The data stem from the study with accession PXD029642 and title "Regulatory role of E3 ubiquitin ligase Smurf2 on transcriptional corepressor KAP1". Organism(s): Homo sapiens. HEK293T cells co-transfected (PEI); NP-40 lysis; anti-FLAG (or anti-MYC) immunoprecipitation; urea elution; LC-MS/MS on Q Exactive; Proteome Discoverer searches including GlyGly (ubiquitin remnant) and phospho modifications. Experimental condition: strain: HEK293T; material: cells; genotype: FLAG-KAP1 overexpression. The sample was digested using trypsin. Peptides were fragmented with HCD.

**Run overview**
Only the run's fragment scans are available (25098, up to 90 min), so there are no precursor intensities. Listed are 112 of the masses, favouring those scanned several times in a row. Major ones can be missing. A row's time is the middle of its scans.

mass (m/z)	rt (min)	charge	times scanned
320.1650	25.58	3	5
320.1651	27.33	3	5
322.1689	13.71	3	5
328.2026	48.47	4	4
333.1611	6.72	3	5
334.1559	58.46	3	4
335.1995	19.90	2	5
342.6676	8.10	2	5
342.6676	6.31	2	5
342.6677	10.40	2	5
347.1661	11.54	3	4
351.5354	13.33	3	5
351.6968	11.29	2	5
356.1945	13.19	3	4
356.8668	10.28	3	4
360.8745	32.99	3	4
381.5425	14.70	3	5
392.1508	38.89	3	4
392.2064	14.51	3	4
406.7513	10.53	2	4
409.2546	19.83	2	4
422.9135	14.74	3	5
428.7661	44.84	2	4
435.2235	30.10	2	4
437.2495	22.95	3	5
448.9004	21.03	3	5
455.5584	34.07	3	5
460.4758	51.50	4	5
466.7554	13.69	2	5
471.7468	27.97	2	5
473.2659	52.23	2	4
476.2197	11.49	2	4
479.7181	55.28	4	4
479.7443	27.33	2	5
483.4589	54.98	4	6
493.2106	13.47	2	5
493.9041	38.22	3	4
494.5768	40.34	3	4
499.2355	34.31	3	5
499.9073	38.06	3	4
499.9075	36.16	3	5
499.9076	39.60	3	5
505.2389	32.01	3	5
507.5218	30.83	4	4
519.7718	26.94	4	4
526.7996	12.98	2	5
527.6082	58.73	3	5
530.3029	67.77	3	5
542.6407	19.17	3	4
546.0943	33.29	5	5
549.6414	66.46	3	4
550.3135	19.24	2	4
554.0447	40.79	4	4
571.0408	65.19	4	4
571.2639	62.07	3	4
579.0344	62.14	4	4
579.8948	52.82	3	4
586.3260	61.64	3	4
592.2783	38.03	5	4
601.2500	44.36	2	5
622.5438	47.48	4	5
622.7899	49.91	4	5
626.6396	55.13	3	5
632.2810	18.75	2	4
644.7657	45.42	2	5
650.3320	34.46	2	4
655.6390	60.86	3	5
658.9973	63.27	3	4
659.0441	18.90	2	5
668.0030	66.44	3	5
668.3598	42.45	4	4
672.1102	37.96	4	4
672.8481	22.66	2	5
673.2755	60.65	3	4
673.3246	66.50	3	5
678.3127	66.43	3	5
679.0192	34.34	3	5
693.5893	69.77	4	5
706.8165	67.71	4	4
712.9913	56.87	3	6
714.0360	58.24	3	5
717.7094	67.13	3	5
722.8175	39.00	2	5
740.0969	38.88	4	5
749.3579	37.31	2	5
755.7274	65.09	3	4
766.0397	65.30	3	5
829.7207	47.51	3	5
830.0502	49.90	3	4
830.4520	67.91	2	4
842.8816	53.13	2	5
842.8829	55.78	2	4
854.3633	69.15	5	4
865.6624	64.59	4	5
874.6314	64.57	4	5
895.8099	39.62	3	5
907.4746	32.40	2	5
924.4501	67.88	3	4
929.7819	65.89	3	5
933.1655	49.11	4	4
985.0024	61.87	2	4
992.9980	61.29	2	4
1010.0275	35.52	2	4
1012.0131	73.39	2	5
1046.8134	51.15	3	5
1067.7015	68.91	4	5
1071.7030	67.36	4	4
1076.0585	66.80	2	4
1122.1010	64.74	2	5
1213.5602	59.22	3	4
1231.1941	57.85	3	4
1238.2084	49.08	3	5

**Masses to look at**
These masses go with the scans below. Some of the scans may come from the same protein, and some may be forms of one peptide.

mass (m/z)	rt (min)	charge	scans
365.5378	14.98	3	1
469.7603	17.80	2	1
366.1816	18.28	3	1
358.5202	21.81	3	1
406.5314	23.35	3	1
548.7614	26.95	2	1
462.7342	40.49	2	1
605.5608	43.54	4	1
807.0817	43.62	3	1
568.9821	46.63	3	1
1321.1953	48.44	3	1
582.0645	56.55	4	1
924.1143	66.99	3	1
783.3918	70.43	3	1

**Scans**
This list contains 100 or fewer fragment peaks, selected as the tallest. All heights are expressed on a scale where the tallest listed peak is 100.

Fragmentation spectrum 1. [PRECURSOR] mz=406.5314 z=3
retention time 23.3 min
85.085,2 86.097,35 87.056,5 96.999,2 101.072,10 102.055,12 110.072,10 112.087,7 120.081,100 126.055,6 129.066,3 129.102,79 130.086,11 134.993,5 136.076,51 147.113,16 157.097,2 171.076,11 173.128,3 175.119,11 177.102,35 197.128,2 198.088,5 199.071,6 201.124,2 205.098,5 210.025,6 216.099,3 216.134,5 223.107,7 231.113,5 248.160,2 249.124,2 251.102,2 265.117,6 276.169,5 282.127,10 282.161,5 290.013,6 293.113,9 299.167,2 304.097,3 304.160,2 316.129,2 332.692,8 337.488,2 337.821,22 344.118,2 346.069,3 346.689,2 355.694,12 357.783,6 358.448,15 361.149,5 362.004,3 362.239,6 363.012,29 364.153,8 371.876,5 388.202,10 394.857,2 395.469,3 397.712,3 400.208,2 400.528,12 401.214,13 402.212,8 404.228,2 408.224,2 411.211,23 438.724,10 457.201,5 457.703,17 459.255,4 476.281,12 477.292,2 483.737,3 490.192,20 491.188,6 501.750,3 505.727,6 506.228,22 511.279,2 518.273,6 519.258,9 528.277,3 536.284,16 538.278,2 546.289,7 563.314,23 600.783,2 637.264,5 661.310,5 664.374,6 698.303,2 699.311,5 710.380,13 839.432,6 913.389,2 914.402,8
Call: QSYEFSNSKK [near certain, 99%]
Source protein: Zinc finger protein 181 (ZNF181, Q2M3W8)
Labelled peaks:
| m/z | ion |
|---|---|
| 147.113 | y1+ |
| 362.239 | y3+ |
| 476.281 | y4+ |
| 563.314 | y5+ |
| 282.161 | y5++ |
| 710.380 | y6+ |
| 355.694 | y6++ |
| 839.432 | y7+ |
| 501.750 | y8++ |
| 216.099 | b2+ |
| 129.102 | y1-H2O+ |
| 130.086 | y1-NH3+ |
| 459.255 | y4-NH3+ |
| 546.289 | y5-NH3+ |
| 346.689 | y6-H2O++ |
| 411.211 | y7-H2O++ |
| 198.088 | b2-H2O+ |
| 199.071 | b2-NH3+ |
| 361.149 | b3-H2O+ |
| 490.192 | b4-H2O+ |
| 637.264 | b5-H2O+ |
| 101.072 | a1+ |
| 400.528 | p-H2O+++ |
| 364.153 | int(EFS) |
| 87.056 | N immonium |
| 102.055 | E immonium |
| 120.081 | F immonium |
| 136.076 | Y immonium |

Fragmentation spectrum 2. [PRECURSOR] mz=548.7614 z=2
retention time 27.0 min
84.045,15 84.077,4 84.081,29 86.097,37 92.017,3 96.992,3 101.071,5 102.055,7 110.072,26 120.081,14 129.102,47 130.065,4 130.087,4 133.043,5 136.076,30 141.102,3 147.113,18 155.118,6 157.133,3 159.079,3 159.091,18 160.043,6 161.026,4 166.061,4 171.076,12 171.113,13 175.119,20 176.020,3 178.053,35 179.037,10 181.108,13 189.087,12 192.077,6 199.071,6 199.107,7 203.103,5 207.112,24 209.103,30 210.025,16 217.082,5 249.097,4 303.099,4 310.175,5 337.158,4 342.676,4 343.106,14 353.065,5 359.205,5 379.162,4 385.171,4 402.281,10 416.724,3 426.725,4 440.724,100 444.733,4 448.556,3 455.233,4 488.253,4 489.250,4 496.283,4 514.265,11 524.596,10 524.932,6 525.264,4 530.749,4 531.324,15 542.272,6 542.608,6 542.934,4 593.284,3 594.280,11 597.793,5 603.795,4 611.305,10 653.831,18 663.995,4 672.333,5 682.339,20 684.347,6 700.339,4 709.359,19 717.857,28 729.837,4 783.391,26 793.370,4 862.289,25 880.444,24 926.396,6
Call: ESPTADSVYK [near certain, 99%]
Source protein: Zinc finger protein 181 (ZNF181, Q2M3W8)
Labelled peaks:
| m/z | ion |
|---|---|
| 147.113 | y1+ |
| 310.175 | y2+ |
| 496.283 | y4+ |
| 611.305 | y5+ |
| 682.339 | y6+ |
| 783.391 | y7+ |
| 880.444 | y8+ |
| 440.724 | y8++ |
| 217.082 | b2+ |
| 129.102 | y1-H2O+ |
| 130.087 | y1-NH3+ |
| 593.284 | y5-H2O+ |
| 594.280 | y5-NH3+ |
| 199.071 | b2-H2O+ |
| 102.055 | a1+ |
| 189.087 | a2+ |
| 385.171 | int(PTAD) |
| 84.045 | E-H2O immonium |
| 84.081 | K-NH3 immonium |
| 136.076 | Y immonium |

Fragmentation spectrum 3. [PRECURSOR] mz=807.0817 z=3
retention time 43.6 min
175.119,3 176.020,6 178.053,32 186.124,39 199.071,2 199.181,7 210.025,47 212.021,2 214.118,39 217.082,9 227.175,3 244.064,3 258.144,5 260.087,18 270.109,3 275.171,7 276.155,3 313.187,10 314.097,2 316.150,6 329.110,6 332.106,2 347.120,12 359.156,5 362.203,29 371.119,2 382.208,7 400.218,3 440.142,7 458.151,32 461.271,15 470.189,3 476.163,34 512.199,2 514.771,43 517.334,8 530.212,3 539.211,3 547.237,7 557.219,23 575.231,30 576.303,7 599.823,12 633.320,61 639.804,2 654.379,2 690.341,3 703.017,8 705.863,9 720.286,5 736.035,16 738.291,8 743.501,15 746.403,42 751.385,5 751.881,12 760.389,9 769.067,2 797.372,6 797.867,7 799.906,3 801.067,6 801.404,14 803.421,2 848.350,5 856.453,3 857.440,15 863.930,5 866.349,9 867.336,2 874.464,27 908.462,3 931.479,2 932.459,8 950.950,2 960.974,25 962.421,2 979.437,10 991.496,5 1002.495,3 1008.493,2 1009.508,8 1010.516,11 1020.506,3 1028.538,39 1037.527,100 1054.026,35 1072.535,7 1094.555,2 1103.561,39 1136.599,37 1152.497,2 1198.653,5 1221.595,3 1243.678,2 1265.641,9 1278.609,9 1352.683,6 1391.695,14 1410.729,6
Call: NVVSVGHQSTPDGLPQLEREEK [near certain, 99%]
Source protein: Zinc finger protein 45 (ZNF45, Q02386)
Labelled peaks:
| m/z | ion |
|---|---|
| 276.155 | y2+ |
| 690.341 | y5+ |
| 803.421 | y6+ |
| 931.479 | y7+ |
| 1028.538 | y8+ |
| 514.771 | y8++ |
| 1198.653 | y10+ |
| 599.823 | y10++ |
| 1410.729 | y12+ |
| 705.863 | y12++ |
| 799.906 | y14++ |
| 863.930 | y15++ |
| 932.459 | y16++ |
| 960.974 | y17++ |
| 1010.516 | y18++ |
| 1054.026 | y19++ |
| 703.017 | y19+++ |
| 1103.561 | y20++ |
| 769.067 | y21+++ |
| 214.118 | b2+ |
| 313.187 | b3+ |
| 400.218 | b4+ |
| 908.462 | b9+ |
| 1009.508 | b10+ |
| 1221.595 | b12+ |
| 1278.609 | b13+ |
| 639.804 | b13++ |
| 1391.695 | b14+ |
| 1072.535 | b20++ |
| 258.144 | y2-H2O+ |
| 1094.555 | y20-H2O++ |
| 382.208 | b4-H2O+ |
| 991.496 | b10-H2O+ |
| 856.453 | b17-H2O++ |
| 186.124 | a2+ |
| 801.067 | p-H2O+++ |
| 801.404 | p-NH3+++ |
| 270.109 | int(PDG) |

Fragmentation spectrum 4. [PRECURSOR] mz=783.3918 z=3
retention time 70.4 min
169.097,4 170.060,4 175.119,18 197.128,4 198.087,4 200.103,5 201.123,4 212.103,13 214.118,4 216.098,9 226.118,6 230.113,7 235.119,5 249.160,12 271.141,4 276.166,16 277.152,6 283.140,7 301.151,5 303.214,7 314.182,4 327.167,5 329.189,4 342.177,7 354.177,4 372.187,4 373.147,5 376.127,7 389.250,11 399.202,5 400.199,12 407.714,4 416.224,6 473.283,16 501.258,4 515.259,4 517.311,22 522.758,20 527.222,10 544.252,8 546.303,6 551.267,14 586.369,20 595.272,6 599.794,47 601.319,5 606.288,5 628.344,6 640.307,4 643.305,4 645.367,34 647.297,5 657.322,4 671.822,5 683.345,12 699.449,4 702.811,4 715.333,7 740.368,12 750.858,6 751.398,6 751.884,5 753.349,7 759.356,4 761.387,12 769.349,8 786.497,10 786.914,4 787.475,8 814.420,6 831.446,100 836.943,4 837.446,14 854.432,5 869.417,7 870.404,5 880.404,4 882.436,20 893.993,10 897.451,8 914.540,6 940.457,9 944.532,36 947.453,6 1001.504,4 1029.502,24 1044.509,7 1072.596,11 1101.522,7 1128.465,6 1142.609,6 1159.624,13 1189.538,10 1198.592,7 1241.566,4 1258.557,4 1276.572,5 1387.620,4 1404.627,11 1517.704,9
Call: YLPHEELFC[Carbamidomethyl]SQIWQQITR [near certain, 99%]
Source protein: Zinc finger protein 45 (ZNF45, Q02386)
Labelled peaks:
| m/z | ion |
|---|---|
| 175.119 | y1+ |
| 276.166 | y2+ |
| 389.250 | y3+ |
| 517.311 | y4+ |
| 645.367 | y5+ |
| 831.446 | y6+ |
| 416.224 | y6++ |
| 944.532 | y7+ |
| 1072.596 | y8+ |
| 1159.624 | y9+ |
| 277.152 | b2+ |
| 640.307 | b5+ |
| 769.349 | b6+ |
| 882.436 | b7+ |
| 1029.502 | b8+ |
| 515.259 | b8++ |
| 1189.538 | b9+ |
| 595.272 | b9++ |
| 1276.572 | b10+ |
| 1404.627 | b11+ |
| 702.811 | b11++ |
| 1517.704 | b12+ |
| 759.356 | b12++ |
| 628.344 | y5-NH3+ |
| 314.182 | y5-H2O++ |
| 814.420 | y6-NH3+ |
| 407.714 | y6-NH3++ |
| 1142.609 | y9-NH3+ |
| 1258.557 | b10-H2O+ |
| 249.160 | a2+ |
| 1001.504 | a8+ |
| 198.087 | int(SQ-H2O) |
| 216.098 | int(SQ) |
| 235.119 | int(PH) |
| 376.127 | int(C[Carbamidomethyl]SQ) |
| 606.288 | int(PHEEL) |

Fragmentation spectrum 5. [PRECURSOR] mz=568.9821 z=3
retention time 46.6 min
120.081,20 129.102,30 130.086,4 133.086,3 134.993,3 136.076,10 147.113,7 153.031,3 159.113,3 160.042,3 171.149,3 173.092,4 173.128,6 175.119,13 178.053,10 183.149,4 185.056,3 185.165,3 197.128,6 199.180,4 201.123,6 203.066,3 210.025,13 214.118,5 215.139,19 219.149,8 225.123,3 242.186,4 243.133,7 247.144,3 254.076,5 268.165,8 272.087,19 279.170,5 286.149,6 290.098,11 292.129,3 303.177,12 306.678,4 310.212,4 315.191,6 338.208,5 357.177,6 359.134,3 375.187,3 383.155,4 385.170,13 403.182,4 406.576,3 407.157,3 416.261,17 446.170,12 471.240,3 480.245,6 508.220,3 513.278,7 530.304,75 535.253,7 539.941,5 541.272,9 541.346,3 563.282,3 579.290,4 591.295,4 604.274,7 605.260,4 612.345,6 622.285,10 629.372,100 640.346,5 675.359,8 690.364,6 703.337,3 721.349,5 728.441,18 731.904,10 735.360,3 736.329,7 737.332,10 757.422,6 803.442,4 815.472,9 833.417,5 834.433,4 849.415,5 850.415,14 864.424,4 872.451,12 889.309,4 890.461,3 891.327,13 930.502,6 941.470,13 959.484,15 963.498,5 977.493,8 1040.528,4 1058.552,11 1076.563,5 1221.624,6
Call: ELIKYQDSVVNIQR [near certain, 99%]
Source protein: Zinc finger protein 45 (ZNF45, Q02386)
Labelled peaks:
| m/z | ion |
|---|---|
| 175.119 | y1+ |
| 303.177 | y2+ |
| 416.261 | y3+ |
| 530.304 | y4+ |
| 629.372 | y5+ |
| 315.191 | y5++ |
| 728.441 | y6+ |
| 815.472 | y7+ |
| 930.502 | y8+ |
| 1058.552 | y9+ |
| 1221.624 | y10+ |
| 675.359 | y11++ |
| 731.904 | y12++ |
| 243.133 | b2+ |
| 890.461 | b7+ |
| 977.493 | b8+ |
| 1076.563 | b9+ |
| 286.149 | y2-NH3+ |
| 513.278 | y4-NH3+ |
| 612.345 | y5-NH3+ |
| 306.678 | y5-NH3++ |
| 225.123 | b2-H2O+ |
| 338.208 | b3-H2O+ |
| 757.422 | b6-H2O+ |
| 872.451 | b7-H2O+ |
| 959.484 | b8-H2O+ |
| 480.245 | b8-H2O++ |
| 215.139 | a2+ |
| 185.056 | int(DS-H2O) |
| 203.066 | int(DS) |
| 214.118 | int(VN) |
| 242.186 | int(IK) |
| 292.129 | int(YQ) |
| 407.157 | int(YQD) |
| 535.253 | int(KYQD) |
| 136.076 | Y immonium |

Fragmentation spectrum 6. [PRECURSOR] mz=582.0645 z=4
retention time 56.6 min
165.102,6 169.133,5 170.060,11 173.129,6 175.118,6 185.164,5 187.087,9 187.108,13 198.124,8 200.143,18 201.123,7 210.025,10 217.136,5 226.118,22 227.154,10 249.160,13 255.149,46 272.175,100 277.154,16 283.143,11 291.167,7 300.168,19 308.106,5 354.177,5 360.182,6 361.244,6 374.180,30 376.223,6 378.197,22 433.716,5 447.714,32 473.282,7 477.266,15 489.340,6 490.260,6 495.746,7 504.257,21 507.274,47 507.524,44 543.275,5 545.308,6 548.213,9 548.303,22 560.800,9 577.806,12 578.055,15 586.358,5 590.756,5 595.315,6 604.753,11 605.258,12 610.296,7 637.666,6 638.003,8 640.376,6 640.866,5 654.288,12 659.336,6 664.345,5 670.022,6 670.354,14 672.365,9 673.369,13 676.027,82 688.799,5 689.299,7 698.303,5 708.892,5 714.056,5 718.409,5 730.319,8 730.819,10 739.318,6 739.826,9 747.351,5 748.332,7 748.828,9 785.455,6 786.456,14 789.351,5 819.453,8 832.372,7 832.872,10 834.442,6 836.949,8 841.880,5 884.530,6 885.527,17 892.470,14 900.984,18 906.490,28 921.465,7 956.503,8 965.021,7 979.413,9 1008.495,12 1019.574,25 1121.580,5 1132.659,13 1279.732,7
Call: WLPQQNAAHFLLSTNDKTIK [near certain, 99%]
Source protein: Serine/threonine-protein phosphatase 2A 55 kDa regulatory subunit B delta isoform (PPP2R2D, Q66LE6)
Labelled peaks:
| m/z | ion |
|---|---|
| 361.244 | y3+ |
| 489.340 | y4+ |
| 718.409 | y6+ |
| 819.453 | y7+ |
| 906.490 | y8+ |
| 1019.574 | y9+ |
| 1132.659 | y10+ |
| 1279.732 | y11+ |
| 640.376 | y11++ |
| 708.892 | y12++ |
| 836.949 | y15++ |
| 900.984 | y16++ |
| 965.021 | y17++ |
| 676.027 | y18+++ |
| 300.168 | b2+ |
| 586.358 | y5-H2O+ |
| 892.470 | y16-NH3++ |
| 956.503 | y17-NH3++ |
| 507.274 | b4-H2O+ |
| 272.175 | a2+ |
| 577.806 | p-NH3++++ |
| 354.177 | int(PQQ) |
| 610.296 | int(PQQNAA) |
| 578.055 | p-NH3++++ iso1 |

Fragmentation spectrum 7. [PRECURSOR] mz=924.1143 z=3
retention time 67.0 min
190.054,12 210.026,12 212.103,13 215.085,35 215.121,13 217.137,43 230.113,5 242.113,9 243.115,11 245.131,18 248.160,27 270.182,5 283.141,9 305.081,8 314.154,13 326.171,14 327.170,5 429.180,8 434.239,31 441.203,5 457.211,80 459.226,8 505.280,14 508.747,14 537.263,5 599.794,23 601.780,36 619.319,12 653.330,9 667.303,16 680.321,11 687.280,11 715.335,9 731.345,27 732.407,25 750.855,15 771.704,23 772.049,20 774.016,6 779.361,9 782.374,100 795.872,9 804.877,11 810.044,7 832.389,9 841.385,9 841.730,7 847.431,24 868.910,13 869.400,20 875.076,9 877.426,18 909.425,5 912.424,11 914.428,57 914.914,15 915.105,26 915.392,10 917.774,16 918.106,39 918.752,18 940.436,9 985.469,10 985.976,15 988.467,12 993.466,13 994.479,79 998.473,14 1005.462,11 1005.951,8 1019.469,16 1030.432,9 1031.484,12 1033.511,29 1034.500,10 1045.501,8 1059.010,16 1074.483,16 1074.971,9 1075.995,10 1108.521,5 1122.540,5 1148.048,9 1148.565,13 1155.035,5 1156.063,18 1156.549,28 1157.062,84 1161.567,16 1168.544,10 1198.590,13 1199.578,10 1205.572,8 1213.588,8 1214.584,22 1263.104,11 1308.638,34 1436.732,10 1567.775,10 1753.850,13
Call: none found
Some peaks fit a peptide that may have been co-isolated: MIVDPVEPHGEMKFQWDLNAWTK/3 at m/z 924.45, with b2+ 245.131, y2+ 248.160, y3+ 434.239, b4+ 459.226, y4+ 505.280, y5+ 619.319, y6+ 732.407, y7+ 847.431, y8+ 1033.511, y9+ 1161.567, y10+ 1308.638, y11+ 1436.732, y12+ 1567.775

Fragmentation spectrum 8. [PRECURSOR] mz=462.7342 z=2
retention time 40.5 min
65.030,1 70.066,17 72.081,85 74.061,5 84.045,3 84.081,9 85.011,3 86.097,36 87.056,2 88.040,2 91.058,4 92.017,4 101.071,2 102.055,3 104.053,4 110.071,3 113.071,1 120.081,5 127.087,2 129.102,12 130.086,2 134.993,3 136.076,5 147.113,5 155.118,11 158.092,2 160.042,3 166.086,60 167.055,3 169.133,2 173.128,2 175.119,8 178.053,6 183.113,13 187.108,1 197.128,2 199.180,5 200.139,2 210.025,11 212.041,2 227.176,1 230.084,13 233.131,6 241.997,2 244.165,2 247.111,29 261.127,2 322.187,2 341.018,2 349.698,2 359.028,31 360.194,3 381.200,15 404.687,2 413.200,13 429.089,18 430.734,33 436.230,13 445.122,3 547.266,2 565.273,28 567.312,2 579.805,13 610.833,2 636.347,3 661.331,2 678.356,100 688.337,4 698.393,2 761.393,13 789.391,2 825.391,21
Call: VM[Oxidation]LENFR [near certain, 99%]
Source protein: Zinc finger protein 45 (ZNF45, Q02386) (or a close relative)
Labelled peaks:
| m/z | ion |
|---|---|
| 175.119 | y1+ |
| 322.187 | y2+ |
| 436.230 | y3+ |
| 565.273 | y4+ |
| 678.356 | y5+ |
| 825.391 | y6+ |
| 413.200 | y6++ |
| 247.111 | b2+ |
| 360.194 | b3+ |
| 158.092 | y1-NH3+ |
| 547.266 | y4-H2O+ |
| 661.331 | y5-NH3+ |
| 761.393 | y6-CH4SO+ |
| 381.200 | y6-CH4SO++ |
| 404.687 | y6-NH3++ |
| 183.113 | b2-CH4SO+ |
| 430.734 | p-CH4SO++ |
| 233.131 | int(M[Oxidation]L-CO) |
| 261.127 | int(M[Oxidation]L) |
| 72.081 | V immonium |
| 84.045 | E-H2O immonium |
| 86.097 | L/I immonium |
| 87.056 | N immonium |
| 102.055 | E immonium |
| 104.053 | M immonium |
| 120.081 | F immonium |

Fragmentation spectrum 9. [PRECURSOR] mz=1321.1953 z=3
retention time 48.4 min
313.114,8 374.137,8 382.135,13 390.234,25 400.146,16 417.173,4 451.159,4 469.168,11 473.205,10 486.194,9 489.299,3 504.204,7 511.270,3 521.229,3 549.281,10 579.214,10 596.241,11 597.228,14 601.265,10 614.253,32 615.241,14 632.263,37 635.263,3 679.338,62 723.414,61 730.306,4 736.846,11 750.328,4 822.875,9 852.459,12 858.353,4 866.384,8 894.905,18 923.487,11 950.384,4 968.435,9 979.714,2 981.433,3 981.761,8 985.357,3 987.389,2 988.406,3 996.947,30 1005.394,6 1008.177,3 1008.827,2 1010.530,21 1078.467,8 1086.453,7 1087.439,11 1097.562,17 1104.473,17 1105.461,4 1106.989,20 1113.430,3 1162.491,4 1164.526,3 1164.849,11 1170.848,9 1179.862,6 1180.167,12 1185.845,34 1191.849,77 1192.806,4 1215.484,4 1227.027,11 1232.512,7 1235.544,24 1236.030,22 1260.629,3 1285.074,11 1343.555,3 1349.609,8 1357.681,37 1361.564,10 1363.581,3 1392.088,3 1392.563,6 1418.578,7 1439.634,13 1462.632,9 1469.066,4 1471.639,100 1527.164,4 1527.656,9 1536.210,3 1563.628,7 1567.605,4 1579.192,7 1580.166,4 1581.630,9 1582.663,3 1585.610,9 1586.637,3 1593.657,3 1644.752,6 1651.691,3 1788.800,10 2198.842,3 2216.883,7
Call: unidentified

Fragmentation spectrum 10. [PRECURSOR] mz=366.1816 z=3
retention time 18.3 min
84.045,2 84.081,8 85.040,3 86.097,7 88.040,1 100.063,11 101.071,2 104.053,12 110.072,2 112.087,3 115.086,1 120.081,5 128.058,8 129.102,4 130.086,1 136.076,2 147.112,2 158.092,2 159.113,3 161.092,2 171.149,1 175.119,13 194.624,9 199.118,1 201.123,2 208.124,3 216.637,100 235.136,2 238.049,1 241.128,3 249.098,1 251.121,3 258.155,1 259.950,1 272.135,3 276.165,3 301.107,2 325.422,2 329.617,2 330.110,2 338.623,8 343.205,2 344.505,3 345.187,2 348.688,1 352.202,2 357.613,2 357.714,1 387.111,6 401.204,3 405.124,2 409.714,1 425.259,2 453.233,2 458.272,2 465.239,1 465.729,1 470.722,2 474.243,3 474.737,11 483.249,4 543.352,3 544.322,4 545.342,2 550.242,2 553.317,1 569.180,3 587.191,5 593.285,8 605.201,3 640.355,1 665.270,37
Call: MFDRDTRR [near certain, 98%]
Source protein: Serine/threonine-protein phosphatase 2A 55 kDa regulatory subunit B delta isoform (PPP2R2D, Q66LE6)
Labelled peaks:
| m/z | ion |
|---|---|
| 175.119 | y1+ |
| 216.637 | y3++ |
| 352.202 | y5++ |
| 235.136 | y5+++ |
| 409.714 | y6++ |
| 483.249 | y7++ |
| 550.242 | b4+ |
| 665.270 | b5+ |
| 158.092 | y1-NH3+ |
| 208.124 | y3-NH3++ |
| 401.204 | y6-NH3++ |
| 474.243 | y7-H2O++ |
| 474.737 | y7-NH3++ |
| 251.121 | a2+ |
| 258.155 | int(TR) |
| 272.135 | int(DR) |
| 88.040 | D immonium |
| 104.053 | M immonium |
| 112.087 | R-NH3 immonium |
| 120.081 | F immonium |

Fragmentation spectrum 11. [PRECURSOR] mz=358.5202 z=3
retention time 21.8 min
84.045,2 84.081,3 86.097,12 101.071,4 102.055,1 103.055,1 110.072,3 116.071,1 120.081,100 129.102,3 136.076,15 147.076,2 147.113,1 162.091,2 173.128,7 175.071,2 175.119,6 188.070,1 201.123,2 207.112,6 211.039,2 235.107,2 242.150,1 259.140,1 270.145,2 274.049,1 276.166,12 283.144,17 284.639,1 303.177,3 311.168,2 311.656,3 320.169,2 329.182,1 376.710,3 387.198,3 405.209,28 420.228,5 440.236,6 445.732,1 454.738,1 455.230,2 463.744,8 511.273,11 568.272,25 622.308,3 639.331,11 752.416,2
Call: FSSLQAHQR [near certain, 99%]
Source protein: Zinc finger protein 45 (ZNF45, Q02386)
Labelled peaks:
| m/z | ion |
|---|---|
| 175.119 | y1+ |
| 303.177 | y2+ |
| 440.236 | y3+ |
| 511.273 | y4+ |
| 639.331 | y5+ |
| 320.169 | y5++ |
| 752.416 | y6+ |
| 376.710 | y6++ |
| 420.228 | y7++ |
| 463.744 | y8++ |
| 235.107 | b2+ |
| 622.308 | y5-NH3+ |
| 311.656 | y5-NH3++ |
| 454.738 | y8-H2O++ |
| 455.230 | y8-NH3++ |
| 207.112 | a2+ |
| 147.076 | int(SS-CO) |
| 173.128 | int(SL-CO) |
| 175.071 | int(SS) |
| 201.123 | int(SL) |
| 242.150 | int(LQ) |
| 329.182 | int(SLQ) |
| 84.045 | Q-NH3 immonium |
| 86.097 | L/I immonium |
| 101.071 | Q immonium |
| 110.072 | H immonium |
| 120.081 | F immonium |

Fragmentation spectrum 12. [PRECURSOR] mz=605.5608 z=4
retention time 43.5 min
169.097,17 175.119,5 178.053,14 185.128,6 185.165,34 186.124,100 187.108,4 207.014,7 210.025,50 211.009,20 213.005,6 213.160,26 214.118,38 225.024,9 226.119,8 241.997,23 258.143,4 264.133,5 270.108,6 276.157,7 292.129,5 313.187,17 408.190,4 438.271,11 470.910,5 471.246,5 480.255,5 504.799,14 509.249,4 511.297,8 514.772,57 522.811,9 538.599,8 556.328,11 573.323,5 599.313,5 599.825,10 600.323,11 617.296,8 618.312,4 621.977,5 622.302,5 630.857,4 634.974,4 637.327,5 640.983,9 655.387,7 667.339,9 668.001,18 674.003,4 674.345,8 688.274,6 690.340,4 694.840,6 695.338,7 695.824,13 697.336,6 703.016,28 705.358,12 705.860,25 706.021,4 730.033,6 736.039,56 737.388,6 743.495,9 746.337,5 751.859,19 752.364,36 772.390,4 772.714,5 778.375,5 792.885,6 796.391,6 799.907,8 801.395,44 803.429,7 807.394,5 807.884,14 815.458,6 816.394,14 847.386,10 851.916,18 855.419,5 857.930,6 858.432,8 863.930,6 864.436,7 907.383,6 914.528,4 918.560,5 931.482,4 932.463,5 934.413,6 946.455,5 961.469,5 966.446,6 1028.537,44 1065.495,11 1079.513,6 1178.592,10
The same neutral mass as scan 3, at another charge and at about the same time. Recurring here: that scan's y8+, y8++, y10++, y12++, y14++, y15++, y16++ and y19+++.
Call: NVVSVGHQSTPDGLPQLEREEK [near certain, 99%]
Source protein: Zinc finger protein 45 (ZNF45, Q02386)
Labelled peaks:
| m/z | ion |
|---|---|
| 276.157 | y2+ |
| 690.340 | y5+ |
| 803.429 | y6+ |
| 931.482 | y7+ |
| 1028.537 | y8+ |
| 514.772 | y8++ |
| 599.825 | y10++ |
| 705.860 | y12++ |
| 470.910 | y12+++ |
| 799.907 | y14++ |
| 863.930 | y15++ |
| 932.463 | y16++ |
| 621.977 | y16+++ |
| 640.983 | y17+++ |
| 674.003 | y18+++ |
| 703.016 | y19+++ |
| 736.039 | y20+++ |
| 214.118 | b2+ |
| 313.187 | b3+ |
| 258.143 | y2-H2O+ |
| 855.419 | y15-NH3++ |
| 186.124 | a2+ |
| 270.108 | int(PDG) |
| 471.246 | y12+++ iso1 |
| 600.323 | y10++ iso1 |
| 864.436 | y15++ iso1 |

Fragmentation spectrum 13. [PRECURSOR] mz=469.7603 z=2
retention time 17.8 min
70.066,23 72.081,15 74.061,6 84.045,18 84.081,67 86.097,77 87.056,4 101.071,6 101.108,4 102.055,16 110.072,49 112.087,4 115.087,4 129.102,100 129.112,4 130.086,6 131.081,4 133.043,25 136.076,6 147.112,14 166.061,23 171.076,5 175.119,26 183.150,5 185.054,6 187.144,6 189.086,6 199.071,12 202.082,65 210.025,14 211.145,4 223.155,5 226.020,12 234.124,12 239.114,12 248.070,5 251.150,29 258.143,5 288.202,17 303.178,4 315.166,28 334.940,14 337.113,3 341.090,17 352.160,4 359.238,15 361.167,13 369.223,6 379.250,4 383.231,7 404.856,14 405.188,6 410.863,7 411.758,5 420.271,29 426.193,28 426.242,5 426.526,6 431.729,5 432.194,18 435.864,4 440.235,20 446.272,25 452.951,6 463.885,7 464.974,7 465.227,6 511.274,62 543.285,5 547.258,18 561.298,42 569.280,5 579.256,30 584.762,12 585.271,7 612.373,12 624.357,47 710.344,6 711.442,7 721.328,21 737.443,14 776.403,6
Call: SNLLAHQR [very likely, 90%]; SNLIAHQR [long shot, 10%]
Leucine and isoleucine cannot be told apart here.
Source protein: Zinc finger protein 45 (ZNF45, Q02386) (or a close relative)
Labelled peaks under the best match:
| m/z | ion |
|---|---|
| 175.119 | y1+ |
| 303.178 | y2+ |
| 440.235 | y3+ |
| 511.274 | y4+ |
| 624.357 | y5+ |
| 737.443 | y6+ |
| 369.223 | y6++ |
| 426.242 | y7++ |
| 202.082 | b2+ |
| 315.166 | b3+ |
| 185.054 | b2-NH3+ |
| 84.045 | Q-NH3 immonium |
| 86.097 | L/I immonium |
| 87.056 | N immonium |
| 101.071 | Q immonium |
| 110.072 | H immonium |
| 112.087 | R-NH3 immonium |
| 129.112 | R immonium |

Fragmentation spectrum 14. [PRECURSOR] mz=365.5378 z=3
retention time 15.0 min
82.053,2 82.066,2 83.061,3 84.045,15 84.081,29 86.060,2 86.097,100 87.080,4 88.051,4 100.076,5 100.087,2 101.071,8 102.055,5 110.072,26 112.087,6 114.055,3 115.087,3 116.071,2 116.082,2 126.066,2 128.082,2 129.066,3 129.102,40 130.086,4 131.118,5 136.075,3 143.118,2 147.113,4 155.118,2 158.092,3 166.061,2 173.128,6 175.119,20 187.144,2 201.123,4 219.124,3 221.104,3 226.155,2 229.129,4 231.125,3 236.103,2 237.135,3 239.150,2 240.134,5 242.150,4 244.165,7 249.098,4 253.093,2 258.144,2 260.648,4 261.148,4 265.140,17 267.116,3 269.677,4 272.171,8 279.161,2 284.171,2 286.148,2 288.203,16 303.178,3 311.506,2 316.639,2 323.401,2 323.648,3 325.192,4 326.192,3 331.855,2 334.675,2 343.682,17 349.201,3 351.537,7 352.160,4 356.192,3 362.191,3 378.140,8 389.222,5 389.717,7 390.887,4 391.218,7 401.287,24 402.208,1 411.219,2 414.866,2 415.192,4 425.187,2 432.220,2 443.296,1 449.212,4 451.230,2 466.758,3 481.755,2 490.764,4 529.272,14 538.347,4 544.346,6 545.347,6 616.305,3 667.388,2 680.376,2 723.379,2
Call: KYPGFLDVR [toss-up, 45%]; another sequence or form [toss-up, 55%]
Source protein: Arylacetamide deacetylase (AADAC, P22760), if the peptide is right
Labelled peaks:
| m/z | ion |
|---|---|
| 175.119 | y1+ |
| 325.192 | y5++ |
| 389.222 | b3+ |
| 411.219 | b7++ |
| 158.092 | y1-NH3+ |
| 402.208 | b7-H2O++ |
| 84.081 | K-NH3 immonium |
| 86.097 | L/I immonium |
| 112.087 | R-NH3 immonium |
| 136.075 | Y immonium |

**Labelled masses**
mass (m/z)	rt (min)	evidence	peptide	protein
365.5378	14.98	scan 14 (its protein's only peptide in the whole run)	KYPGFLDVR (only a guess)	AADAC, if the peptide is right (rests on one peptide)
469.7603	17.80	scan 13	SNLLAHQR	ZNF45 (or a close relative)
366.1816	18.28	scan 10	MFDRDTRR	PPP2R2D
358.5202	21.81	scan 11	FSSLQAHQR	ZNF45
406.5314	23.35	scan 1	QSYEFSNSKK	ZNF181
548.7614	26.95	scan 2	ESPTADSVYK	ZNF181
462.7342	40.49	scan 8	VM[Oxidation]LENFR	ZNF45 (or a close relative)
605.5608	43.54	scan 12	NVVSVGHQSTPDGLPQLEREEK	ZNF45
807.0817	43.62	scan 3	NVVSVGHQSTPDGLPQLEREEK	ZNF45
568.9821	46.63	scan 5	ELIKYQDSVVNIQR	ZNF45
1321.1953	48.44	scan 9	unassigned	-
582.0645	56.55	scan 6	WLPQQNAAHFLLSTNDKTIK	PPP2R2D
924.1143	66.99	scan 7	unassigned	-
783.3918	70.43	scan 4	YLPHEELFC[Carbamidomethyl]SQIWQQITR	ZNF45

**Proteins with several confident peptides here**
- Scans 1 and 2: 2 peptides of Zinc finger protein 181 (ZNF181, Q2M3W8). These scans cover residues 110-119 and 147-156 of its 571 residues.
- Scans 3, 4, 5, 8, 11, 12 and 13: 6 peptides of Zinc finger protein 45 (ZNF45, Q02386). These scans cover residues 36-64, 96-127, 204-212 and 457-464 of its 682 residues. 2 of the peptides could also come from a close relative.
- Scans 6 and 10: 2 peptides of Serine/threonine-protein phosphatase 2A 55 kDa regulatory subunit B delta isoform (PPP2R2D, Q66LE6). These scans cover residues 107-126 and 374-381 of its 453 residues.